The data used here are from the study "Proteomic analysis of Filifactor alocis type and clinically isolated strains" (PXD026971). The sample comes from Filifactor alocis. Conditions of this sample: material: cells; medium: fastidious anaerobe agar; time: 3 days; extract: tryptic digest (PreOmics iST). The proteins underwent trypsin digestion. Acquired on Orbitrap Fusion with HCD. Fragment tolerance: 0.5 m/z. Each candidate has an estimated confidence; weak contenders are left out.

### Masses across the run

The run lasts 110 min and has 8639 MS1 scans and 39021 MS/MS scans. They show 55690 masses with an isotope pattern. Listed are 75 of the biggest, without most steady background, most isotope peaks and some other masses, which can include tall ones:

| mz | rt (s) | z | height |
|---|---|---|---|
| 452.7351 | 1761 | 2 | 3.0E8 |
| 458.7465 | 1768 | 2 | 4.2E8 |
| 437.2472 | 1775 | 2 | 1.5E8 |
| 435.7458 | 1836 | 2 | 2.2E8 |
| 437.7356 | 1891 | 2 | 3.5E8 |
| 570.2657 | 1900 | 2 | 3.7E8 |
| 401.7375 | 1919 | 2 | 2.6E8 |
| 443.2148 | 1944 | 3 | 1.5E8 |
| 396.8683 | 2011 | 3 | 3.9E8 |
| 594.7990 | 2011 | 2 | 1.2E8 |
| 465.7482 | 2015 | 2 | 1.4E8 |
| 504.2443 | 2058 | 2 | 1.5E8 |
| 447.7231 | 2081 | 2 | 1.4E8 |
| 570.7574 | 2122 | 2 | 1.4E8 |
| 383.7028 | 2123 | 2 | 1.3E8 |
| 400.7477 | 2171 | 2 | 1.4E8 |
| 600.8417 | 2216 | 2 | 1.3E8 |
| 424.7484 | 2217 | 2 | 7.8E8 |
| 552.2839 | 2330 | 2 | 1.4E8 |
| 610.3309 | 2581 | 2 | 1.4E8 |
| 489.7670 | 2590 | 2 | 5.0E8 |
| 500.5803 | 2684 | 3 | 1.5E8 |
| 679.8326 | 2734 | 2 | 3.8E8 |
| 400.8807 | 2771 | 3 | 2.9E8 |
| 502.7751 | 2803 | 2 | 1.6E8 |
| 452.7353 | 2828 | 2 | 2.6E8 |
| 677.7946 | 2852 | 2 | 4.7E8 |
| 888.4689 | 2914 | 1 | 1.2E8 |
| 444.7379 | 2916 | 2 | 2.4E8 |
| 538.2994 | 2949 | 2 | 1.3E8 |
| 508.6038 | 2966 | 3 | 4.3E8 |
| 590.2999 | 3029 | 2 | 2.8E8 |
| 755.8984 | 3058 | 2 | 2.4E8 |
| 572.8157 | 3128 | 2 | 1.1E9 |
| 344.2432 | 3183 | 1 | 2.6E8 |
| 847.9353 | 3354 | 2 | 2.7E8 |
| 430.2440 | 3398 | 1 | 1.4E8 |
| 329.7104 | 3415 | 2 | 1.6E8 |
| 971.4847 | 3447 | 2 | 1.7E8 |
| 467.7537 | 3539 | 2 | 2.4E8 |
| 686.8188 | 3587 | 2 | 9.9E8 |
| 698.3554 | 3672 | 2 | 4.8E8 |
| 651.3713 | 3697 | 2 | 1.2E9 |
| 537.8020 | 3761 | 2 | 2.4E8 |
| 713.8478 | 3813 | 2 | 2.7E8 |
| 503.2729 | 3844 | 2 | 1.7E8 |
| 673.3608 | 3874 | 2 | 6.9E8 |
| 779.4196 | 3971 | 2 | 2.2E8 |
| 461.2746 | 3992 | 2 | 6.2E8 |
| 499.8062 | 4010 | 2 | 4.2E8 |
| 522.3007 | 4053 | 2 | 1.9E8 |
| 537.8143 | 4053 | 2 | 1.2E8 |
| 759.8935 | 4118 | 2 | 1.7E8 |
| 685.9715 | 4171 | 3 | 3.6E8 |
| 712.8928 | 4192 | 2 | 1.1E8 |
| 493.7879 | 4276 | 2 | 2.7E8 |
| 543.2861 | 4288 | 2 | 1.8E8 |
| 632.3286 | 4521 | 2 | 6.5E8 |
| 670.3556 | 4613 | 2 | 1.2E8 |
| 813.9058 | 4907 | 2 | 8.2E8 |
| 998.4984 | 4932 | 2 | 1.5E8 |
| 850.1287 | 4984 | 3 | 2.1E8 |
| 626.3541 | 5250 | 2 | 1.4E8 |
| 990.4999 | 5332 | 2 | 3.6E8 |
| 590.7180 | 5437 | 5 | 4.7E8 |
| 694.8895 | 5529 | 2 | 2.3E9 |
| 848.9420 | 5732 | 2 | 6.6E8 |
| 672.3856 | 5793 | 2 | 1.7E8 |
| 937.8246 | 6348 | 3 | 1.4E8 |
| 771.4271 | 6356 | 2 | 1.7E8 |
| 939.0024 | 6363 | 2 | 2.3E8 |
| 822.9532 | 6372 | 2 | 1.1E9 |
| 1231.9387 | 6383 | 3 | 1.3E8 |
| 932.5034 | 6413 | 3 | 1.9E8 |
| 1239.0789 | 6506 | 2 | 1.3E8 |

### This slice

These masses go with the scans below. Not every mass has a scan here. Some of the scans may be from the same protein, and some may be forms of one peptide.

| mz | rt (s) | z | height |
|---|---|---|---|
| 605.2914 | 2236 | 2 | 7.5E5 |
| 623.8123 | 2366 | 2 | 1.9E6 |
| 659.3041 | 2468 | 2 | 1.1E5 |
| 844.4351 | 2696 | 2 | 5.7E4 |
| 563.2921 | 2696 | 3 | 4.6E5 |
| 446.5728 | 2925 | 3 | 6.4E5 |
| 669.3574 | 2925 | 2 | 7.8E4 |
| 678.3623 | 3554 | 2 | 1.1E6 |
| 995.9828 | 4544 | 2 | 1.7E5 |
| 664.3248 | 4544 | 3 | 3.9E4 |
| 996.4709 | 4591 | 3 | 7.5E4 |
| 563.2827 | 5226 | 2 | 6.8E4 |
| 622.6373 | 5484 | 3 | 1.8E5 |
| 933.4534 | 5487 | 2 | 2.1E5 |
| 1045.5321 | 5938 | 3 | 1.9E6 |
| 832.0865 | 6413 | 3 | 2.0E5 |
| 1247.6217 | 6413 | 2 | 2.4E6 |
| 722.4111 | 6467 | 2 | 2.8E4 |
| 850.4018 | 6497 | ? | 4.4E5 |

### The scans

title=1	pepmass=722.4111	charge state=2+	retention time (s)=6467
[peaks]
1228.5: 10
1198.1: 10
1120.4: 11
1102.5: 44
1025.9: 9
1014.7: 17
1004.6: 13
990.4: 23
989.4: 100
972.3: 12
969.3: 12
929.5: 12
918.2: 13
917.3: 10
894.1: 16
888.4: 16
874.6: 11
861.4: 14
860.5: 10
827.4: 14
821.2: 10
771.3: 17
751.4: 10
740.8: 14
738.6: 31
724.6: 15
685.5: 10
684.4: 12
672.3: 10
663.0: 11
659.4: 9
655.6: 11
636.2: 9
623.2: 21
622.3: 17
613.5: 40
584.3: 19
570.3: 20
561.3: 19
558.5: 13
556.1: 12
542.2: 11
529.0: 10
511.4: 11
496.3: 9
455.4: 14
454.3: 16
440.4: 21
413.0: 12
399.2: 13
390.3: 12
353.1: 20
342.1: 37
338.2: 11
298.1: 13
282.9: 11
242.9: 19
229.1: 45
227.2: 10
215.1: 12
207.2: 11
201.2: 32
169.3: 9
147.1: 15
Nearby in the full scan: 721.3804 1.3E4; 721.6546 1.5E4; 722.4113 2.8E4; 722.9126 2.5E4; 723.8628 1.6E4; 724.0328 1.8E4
Call: DILIEAVEMALVK [very high]
Assigned peaks:
147.1	y1
561.3	y5
860.5	y8
989.4	y9
1102.5	y10
229.1	b2
342.1	b3
584.3	b5
655.6	b6
1014.7	b9
201.2	a2
990.4	y9 isotope

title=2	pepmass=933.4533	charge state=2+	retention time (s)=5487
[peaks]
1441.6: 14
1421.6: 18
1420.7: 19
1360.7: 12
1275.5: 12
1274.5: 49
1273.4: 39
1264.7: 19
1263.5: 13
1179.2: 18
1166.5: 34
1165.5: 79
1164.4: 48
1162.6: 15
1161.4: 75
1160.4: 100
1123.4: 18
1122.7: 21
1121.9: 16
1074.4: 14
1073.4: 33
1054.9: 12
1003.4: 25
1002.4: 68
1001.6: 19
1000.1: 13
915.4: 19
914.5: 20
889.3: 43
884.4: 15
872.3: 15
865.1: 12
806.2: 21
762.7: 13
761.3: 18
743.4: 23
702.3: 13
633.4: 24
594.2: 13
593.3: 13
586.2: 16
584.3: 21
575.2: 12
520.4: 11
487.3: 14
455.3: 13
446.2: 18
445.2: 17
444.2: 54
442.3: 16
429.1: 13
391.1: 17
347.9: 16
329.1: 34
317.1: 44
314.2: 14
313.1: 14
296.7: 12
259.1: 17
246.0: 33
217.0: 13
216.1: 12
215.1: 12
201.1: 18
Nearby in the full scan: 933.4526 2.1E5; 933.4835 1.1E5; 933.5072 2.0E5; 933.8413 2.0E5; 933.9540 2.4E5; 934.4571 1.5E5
Call: MNAEFISAIQQLEDEK [very high]
Assigned peaks:
391.1	y3
761.3	y6
889.3	y7
1002.4	y8
1073.4	y9
1160.4	y10
1273.4	y11
1420.7	y12
246.0	b2
317.1	b3
446.2	b4
259.1	y2-NH3
872.3	y7-NH3
429.1	b4-NH3
575.2	b5-H2O
1003.4	y8 isotope
1074.4	y9 isotope
1161.4	y10 isotope
1421.6	y12 isotope

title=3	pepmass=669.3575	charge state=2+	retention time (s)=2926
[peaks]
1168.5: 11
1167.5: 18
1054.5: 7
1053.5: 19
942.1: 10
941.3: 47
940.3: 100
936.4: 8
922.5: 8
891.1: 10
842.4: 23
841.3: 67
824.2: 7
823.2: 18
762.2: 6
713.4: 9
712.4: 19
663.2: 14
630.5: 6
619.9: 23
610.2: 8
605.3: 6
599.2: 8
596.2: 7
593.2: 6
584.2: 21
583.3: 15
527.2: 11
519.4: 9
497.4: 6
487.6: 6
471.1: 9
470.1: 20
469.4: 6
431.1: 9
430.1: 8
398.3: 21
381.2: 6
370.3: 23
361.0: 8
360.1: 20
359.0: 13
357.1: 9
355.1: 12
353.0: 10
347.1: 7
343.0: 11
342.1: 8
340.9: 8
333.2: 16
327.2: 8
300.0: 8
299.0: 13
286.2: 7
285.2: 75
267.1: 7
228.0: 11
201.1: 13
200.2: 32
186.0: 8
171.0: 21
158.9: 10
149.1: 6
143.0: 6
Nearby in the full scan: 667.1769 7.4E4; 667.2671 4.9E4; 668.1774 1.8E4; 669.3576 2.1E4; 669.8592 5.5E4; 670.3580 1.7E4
Call: VANIVEELHGEK [very high]
Assigned peaks:
333.2	y3
470.1	y4
583.3	y5
712.4	y6
357.1	y6^2
841.3	y7
940.3	y8
1053.5	y9
527.2	y9^2
1167.5	y10
584.2	y10^2
619.9	y11^2
171.0	b2
285.2	b3
398.3	b4
497.4	b5
596.2	b11^2
267.1	b3-H2O
381.2	b4-NH3
143.0	a2
469.4	a5
713.4	y6 isotope
842.4	y7 isotope
941.3	y8 isotope
1054.5	y9 isotope
1168.5	y10 isotope

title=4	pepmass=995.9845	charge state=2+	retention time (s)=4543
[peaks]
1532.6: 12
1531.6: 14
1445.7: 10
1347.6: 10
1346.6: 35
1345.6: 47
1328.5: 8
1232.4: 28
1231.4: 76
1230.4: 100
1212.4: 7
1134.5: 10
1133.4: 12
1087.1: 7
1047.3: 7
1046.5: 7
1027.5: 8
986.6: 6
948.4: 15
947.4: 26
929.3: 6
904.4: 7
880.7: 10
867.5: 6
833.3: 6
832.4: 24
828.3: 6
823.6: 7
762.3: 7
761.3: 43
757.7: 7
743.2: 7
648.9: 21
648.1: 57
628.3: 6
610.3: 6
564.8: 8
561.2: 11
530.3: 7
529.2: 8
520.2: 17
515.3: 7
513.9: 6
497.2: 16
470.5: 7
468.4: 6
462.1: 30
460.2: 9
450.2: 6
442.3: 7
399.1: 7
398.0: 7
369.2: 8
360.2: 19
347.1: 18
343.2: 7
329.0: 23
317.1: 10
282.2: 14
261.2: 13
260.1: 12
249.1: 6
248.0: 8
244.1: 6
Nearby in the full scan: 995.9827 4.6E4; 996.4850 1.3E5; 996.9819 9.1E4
Call: LSVC(+57.02)SVDPSVDAIGAC(+57.02)VGGK [very high]
Assigned peaks:
261.2	y3
360.2	y4
520.2	y5
648.1	y7
832.4	y9
947.4	y10
1046.5	y11
1133.4	y12
1345.6	y14
1531.6	y16
460.2	b4
244.1	y3-NH3
343.2	y4-NH3
929.3	y10-H2O
1328.5	y14-NH3
282.2	b3-H2O
442.3	b4-H2O
529.2	b5-H2O
628.3	b6-H2O
761.3	y8 or b7
1230.4	y13 or b12
648.9	y7 isotope
833.3	y9 isotope
948.4	y10 isotope
1134.5	y12 isotope
1346.6	y14 isotope
1532.6	y16 isotope

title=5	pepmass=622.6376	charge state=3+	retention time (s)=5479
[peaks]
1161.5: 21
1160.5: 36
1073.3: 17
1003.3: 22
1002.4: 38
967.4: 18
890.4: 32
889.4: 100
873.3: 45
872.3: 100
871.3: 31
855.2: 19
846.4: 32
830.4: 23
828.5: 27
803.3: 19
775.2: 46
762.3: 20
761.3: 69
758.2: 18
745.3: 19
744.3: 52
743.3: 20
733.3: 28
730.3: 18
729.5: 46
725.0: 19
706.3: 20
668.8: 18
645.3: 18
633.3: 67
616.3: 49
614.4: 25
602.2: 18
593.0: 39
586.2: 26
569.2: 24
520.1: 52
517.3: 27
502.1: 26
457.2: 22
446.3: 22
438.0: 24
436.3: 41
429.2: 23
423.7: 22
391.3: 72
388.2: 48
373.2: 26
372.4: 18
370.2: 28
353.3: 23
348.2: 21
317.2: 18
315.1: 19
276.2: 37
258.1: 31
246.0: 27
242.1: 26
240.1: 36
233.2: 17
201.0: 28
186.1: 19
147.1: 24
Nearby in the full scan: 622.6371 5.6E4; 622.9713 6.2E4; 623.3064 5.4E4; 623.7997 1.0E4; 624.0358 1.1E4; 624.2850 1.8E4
Same neutral mass as scan 2, at another charge and at about the same time. Recurring here: scan 2's b2, b4, y3, y6, y7, y8, y9 and y10.
Call: MNAEFISAIQQLEDEK [very high]
Assigned peaks:
147.1	y1
276.2	y2
391.3	y3
520.1	y4
633.3	y5
761.3	y6
889.4	y7
1002.4	y8
1073.3	y9
1160.5	y10
246.0	b2
446.3	b4
593.0	b5
706.3	b6
743.3	y6-H2O
429.2	b4-NH3
423.7	b8-H2O^2
729.5	b13-H2O^2
317.2	b3 or y5^2
502.1	y8^2 or y4-H2O
775.2	y13^2 or b7-H2O
762.3	y6 isotope
890.4	y7 isotope
1003.3	y8 isotope
1161.5	y10 isotope

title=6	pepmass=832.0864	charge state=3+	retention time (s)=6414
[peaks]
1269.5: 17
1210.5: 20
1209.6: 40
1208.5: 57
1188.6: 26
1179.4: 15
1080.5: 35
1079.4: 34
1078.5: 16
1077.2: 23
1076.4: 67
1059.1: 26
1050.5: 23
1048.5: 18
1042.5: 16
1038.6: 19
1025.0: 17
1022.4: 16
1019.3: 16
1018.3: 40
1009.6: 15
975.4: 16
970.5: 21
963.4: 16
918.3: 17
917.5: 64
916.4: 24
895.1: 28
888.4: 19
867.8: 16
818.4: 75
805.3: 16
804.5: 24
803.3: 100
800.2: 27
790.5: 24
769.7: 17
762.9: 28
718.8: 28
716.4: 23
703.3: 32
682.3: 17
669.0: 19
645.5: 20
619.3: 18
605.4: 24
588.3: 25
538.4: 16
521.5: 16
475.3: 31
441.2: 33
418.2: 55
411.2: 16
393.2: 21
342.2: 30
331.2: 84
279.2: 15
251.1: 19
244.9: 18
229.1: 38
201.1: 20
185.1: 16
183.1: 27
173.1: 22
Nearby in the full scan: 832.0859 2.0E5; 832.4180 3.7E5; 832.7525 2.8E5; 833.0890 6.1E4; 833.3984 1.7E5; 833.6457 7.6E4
Call: IDIVNYDENPIEYISNALSPSK [very high]
Assigned peaks:
331.2	y3
418.2	y4
716.4	y7
803.3	y8
916.4	y9
1079.4	y10
1208.5	y11
970.5	y17^2
229.1	b2
342.2	b3
441.2	b4
1076.4	b9
201.1	a2
1209.6	y11 isotope

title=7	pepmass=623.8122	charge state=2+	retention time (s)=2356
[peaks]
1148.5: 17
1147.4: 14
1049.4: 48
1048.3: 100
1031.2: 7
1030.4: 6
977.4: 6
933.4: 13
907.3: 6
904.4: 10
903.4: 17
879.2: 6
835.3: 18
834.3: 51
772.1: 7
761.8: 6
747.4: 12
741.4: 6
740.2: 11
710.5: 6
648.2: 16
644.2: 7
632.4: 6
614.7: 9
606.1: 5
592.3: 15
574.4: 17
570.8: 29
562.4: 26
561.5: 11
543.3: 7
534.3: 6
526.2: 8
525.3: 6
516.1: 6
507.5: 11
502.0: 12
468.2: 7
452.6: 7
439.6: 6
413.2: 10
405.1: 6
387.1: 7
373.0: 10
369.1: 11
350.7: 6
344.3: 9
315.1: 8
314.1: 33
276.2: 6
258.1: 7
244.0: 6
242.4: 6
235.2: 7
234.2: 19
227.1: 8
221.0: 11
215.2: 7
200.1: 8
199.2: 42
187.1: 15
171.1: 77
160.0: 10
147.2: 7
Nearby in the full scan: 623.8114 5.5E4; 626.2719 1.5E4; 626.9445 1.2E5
Call: VVDVSVNEEEK [very high]
Assigned peaks:
147.2	y1
276.2	y2
405.1	y3
534.3	y4
648.2	y5
747.4	y6
834.3	y7
933.4	y8
1048.3	y9
1147.4	y10
574.4	y10^2
199.2	b2
314.1	b3
413.2	b4
258.1	y2-H2O
387.1	y3-H2O
1030.4	y9-H2O
171.1	a2
614.7	parent-H2O^2
835.3	y7 isotope
1049.4	y9 isotope

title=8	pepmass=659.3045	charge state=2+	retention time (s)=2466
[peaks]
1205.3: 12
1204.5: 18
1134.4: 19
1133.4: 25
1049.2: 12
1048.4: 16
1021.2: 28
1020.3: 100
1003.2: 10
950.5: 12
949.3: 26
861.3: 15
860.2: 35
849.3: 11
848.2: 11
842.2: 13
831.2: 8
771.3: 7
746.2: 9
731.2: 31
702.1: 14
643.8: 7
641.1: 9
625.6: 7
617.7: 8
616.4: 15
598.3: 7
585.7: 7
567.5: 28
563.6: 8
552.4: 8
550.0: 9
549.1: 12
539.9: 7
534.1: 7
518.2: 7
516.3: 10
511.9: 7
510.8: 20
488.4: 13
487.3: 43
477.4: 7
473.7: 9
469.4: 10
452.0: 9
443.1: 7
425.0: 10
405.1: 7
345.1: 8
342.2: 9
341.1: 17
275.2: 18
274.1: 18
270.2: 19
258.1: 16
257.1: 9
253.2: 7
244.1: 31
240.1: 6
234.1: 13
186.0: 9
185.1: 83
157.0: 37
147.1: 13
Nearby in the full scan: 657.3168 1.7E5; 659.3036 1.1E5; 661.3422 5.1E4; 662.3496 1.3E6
Call: IAIC(+57.02)EDEPDQK [very high]
Assigned peaks:
147.1	y1
487.3	y4
616.4	y5
731.2	y6
860.2	y7
1020.3	y8
510.8	y8^2
1133.4	y9
567.5	y9^2
1204.5	y10
185.1	b2
702.1	b6
831.2	b7
257.1	y2-H2O
258.1	y2-NH3
598.3	y5-H2O
842.2	y7-H2O
1003.2	y8-NH3
157.0	a2
270.2	a3
488.4	y4 isotope
861.3	y7 isotope
1021.2	y8 isotope
1134.4	y9 isotope
1205.3	y10 isotope

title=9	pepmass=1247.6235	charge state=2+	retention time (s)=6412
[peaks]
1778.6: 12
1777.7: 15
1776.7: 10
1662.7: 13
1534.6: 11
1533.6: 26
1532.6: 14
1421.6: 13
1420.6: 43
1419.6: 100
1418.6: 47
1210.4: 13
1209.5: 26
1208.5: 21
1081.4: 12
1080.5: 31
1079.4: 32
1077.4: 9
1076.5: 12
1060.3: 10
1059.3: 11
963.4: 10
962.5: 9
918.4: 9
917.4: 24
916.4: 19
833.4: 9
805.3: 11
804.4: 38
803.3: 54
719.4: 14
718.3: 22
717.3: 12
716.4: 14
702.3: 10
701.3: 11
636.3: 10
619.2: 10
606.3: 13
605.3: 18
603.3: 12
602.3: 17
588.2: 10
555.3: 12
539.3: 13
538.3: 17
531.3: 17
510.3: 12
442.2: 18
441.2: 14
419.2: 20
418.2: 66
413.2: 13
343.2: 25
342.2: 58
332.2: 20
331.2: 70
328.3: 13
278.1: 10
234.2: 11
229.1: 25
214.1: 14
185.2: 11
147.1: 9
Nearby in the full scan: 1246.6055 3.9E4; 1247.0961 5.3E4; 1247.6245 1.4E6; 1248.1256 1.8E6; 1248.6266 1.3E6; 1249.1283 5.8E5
Same neutral mass as scan 6, at another charge and at about the same time. The peaks in common include that scan's b9, y3, y4, y7, y8, y9, y10 and y11.
Call: IDIVNYDENPIEYISNALSPSK [very high]
Assigned peaks:
147.1	y1
234.2	y2
331.2	y3
418.2	y4
531.3	y5
602.3	y6
716.4	y7
803.3	y8
916.4	y9
1079.4	y10
1208.5	y11
605.3	y11^2
1418.6	y13
1532.6	y14
1776.7	y16
229.1	b2
342.2	b3
441.2	b4
555.3	b5
718.3	b6
833.4	b7
962.5	b8
1076.5	b9
538.3	b5-NH3
701.3	b6-NH3
1059.3	b9-NH3
413.2	a4
419.2	y4 isotope
719.4	b6 isotope
1077.4	b9 isotope

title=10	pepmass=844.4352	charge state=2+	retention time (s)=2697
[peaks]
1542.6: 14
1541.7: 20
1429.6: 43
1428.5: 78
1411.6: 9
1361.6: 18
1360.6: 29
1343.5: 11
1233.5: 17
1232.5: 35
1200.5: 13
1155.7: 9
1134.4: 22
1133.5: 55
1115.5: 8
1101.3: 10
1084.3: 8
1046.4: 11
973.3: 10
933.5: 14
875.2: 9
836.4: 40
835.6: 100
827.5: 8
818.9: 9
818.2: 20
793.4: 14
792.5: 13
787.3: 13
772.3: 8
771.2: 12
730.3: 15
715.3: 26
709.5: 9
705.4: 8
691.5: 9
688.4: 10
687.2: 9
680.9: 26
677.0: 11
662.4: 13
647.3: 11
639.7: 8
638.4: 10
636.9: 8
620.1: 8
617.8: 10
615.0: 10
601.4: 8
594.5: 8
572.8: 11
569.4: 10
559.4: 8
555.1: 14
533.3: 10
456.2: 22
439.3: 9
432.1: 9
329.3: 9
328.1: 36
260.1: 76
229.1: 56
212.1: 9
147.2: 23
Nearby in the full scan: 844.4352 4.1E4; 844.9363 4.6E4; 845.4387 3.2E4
Call: NNVQVSIDRETGDIK [very high]
Assigned peaks:
147.2	y1
260.1	y2
432.1	y4
533.3	y5
662.4	y6
818.2	y7
933.5	y8
1046.4	y9
1133.5	y10
1232.5	y11
1360.6	y12
680.9	y12^2
730.3	y13^2
787.3	y14^2
229.1	b2
328.1	b3
456.2	b4
555.1	b5
1155.7	b10
1428.5	b13
1541.7	b14
1115.5	y10-H2O
1343.5	y12-NH3
212.1	b2-NH3
439.3	b4-NH3
1411.6	b13-NH3
835.6	parent-H2O^2
1134.4	y10 isotope
1233.5	y11 isotope
1361.6	y12 isotope
1429.6	b13 isotope
1542.6	b14 isotope

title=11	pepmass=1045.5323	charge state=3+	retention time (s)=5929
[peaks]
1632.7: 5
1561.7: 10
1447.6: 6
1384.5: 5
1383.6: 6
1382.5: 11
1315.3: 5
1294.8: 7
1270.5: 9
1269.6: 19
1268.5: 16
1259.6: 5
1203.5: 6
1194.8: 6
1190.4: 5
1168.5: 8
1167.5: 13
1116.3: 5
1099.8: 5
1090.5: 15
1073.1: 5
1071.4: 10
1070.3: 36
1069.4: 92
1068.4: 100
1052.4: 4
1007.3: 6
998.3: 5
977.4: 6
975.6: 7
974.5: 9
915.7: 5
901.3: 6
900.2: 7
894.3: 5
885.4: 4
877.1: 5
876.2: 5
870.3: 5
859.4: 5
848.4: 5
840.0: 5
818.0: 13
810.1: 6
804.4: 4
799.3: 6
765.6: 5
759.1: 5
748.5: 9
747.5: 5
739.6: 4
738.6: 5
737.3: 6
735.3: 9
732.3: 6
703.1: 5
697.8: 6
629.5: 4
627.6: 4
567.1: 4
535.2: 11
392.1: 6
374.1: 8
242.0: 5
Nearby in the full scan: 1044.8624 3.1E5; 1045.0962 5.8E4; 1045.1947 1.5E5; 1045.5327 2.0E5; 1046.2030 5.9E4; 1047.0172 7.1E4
Call: no confident match

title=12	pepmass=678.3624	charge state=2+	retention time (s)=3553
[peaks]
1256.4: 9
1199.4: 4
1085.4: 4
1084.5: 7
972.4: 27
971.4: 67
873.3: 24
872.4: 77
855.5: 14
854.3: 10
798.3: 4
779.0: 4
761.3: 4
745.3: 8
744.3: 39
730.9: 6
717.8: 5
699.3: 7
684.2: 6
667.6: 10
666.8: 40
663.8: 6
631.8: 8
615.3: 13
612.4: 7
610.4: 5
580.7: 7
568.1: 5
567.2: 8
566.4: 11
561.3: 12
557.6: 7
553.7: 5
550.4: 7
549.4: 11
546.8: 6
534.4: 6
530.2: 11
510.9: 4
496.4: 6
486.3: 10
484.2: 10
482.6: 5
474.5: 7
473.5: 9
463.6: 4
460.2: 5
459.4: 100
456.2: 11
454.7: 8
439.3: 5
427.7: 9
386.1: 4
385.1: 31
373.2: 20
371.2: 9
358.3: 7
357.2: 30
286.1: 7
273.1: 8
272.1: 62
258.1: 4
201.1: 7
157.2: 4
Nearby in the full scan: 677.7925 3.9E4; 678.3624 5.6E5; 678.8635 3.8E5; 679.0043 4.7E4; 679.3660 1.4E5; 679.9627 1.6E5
Call: VGDIVQEEITPR [very high]
Assigned peaks:
272.1	y2
373.2	y3
486.3	y4
615.3	y5
744.3	y6
872.4	y7
971.4	y8
1199.4	y10
1256.4	y11
385.1	b4
484.2	b5
612.4	b6
854.3	y7-H2O
427.7	y7-H2O^2
357.2	a4
456.2	a5
386.1	b4 isotope
745.3	y6 isotope
873.3	y7 isotope
972.4	y8 isotope

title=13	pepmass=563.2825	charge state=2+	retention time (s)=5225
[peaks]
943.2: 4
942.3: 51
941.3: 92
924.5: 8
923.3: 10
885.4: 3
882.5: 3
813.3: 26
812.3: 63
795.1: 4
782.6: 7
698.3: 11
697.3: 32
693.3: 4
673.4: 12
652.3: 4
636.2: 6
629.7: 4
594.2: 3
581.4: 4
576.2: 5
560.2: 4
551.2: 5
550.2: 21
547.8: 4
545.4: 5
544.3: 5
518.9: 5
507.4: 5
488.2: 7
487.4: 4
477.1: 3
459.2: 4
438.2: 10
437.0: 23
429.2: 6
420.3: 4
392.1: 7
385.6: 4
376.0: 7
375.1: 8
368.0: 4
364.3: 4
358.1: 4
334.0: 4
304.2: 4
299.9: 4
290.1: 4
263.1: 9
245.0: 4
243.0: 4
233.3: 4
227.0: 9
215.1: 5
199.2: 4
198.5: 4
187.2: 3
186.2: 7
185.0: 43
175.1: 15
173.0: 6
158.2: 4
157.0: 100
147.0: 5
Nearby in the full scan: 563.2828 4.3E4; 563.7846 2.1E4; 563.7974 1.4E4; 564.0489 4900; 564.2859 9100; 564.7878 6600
Call: ALEDFLFDR [very high]
Assigned peaks:
175.1	y1
290.1	y2
437.0	y3
550.2	y4
697.3	y5
812.3	y6
941.3	y7
185.0	b2
429.2	b4
576.2	b5
923.3	y7-H2O
157.0	a2 or y1-H2O
551.2	y4 isotope
698.3	y5 isotope
813.3	y6 isotope
942.3	y7 isotope

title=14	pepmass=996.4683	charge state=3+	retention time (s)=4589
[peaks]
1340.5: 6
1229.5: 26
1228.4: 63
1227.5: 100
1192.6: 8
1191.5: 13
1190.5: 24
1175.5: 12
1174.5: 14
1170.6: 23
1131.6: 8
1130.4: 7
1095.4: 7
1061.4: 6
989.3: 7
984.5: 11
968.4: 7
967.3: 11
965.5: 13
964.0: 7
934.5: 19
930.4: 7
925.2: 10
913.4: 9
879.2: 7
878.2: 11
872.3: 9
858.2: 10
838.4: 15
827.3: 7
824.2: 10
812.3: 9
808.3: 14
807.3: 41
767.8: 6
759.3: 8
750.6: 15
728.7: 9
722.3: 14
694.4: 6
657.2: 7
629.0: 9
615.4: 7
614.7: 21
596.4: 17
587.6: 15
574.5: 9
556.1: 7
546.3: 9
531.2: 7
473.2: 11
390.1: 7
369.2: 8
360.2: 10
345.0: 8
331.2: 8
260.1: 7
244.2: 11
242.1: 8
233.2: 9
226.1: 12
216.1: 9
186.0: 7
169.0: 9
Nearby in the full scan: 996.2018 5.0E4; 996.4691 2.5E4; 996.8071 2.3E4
Call: GHTIYGEATMISQEQIPYEEYSVGQR isolated at M+1 [high]
Assigned peaks:
360.2	y3
546.3	y5
838.4	y7
967.3	y8
1130.4	y9
1227.5	y10
1340.5	y11
930.4	b9
1061.4	b10
531.2	b10^2
1174.5	b11
587.6	b11^2
824.2	b15^2
1170.6	y20-H2O^2
968.4	y8 isotope
1175.5	b11 isotope
1228.4	y10 isotope

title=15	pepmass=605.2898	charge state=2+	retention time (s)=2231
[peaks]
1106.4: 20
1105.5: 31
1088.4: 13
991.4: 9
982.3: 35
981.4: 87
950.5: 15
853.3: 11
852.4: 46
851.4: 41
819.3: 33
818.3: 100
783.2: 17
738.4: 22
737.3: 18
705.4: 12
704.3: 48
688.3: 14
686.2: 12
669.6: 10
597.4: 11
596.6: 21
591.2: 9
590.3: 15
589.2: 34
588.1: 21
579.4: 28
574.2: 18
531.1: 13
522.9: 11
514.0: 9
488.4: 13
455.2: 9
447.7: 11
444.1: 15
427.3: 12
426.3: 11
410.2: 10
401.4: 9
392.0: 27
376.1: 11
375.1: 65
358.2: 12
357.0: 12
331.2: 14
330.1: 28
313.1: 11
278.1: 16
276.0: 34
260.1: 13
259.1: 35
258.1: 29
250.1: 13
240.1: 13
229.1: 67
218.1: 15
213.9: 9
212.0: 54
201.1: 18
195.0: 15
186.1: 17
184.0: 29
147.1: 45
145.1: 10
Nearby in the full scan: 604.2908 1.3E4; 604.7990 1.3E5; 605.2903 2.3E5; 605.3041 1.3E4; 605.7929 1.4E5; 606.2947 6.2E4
Call: NNYNDTLVEK [very high]
Assigned peaks:
147.1	y1
276.0	y2
375.1	y3
488.4	y4
589.2	y5
704.3	y6
818.3	y7
981.4	y8
229.1	b2
392.0	b3
258.1	y2-H2O
212.0	b2-NH3
201.1	a2
376.1	y3 isotope
590.3	y5 isotope
705.4	y6 isotope
819.3	y7 isotope
982.3	y8 isotope

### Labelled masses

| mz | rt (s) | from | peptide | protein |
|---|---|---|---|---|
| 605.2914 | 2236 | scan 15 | NNYNDTLVEK | nusA |
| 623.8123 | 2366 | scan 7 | VVDVSVNEEEK | nusA |
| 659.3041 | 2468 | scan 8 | IAIC(+57.02)EDEPDQK | Stage 0 sporulation protein A homolog (D6GQW6) |
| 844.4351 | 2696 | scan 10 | NNVQVSIDRETGDIK | nusA |
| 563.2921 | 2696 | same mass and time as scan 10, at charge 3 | NNVQVSIDRETGDIK | nusA |
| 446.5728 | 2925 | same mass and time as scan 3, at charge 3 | VANIVEELHGEK | nusA |
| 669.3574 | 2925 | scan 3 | VANIVEELHGEK | nusA |
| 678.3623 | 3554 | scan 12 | VGDIVQEEITPR | nusA |
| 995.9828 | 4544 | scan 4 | LSVC(+57.02)SVDPSVDAIGAC(+57.02)VGGK | nusA |
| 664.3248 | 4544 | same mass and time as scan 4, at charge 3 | LSVC(+57.02)SVDPSVDAIGAC(+57.02)VGGK | nusA |
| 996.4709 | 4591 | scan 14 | GHTIYGEATMISQEQIPYEEYSVGQR isolated at M+1 | nusA |
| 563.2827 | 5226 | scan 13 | ALEDFLFDR | Stage 0 sporulation protein A homolog (D6GQW6) |
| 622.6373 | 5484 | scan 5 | MNAEFISAIQQLEDEK | nusA |
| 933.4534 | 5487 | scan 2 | MNAEFISAIQQLEDEK | nusA |
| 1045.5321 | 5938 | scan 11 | unlabelled | - |
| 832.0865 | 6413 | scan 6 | IDIVNYDENPIEYISNALSPSK | nusA |
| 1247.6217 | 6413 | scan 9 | IDIVNYDENPIEYISNALSPSK | nusA |
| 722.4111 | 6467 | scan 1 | DILIEAVEMALVK | nusA |
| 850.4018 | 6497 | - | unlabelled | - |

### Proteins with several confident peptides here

- Scans 1, 2, 3, 4, 5, 6, 7, 9, 10, 12, 14 and 15: 10 peptides of Transcription termination/antitermination protein NusA (nusA, D6GRW9). These scans cover residues 1-16, 21-33, 43-52, 62-76, 110-121, 183-208, 266-285 and 289-333 of its 412 residues.
- Scans 8 and 13: 2 peptides of Stage 0 sporulation protein A homolog (HMPREF0389_01092, D6GQW6). These scans cover residues 7-17 and 229-237 of its 243 residues.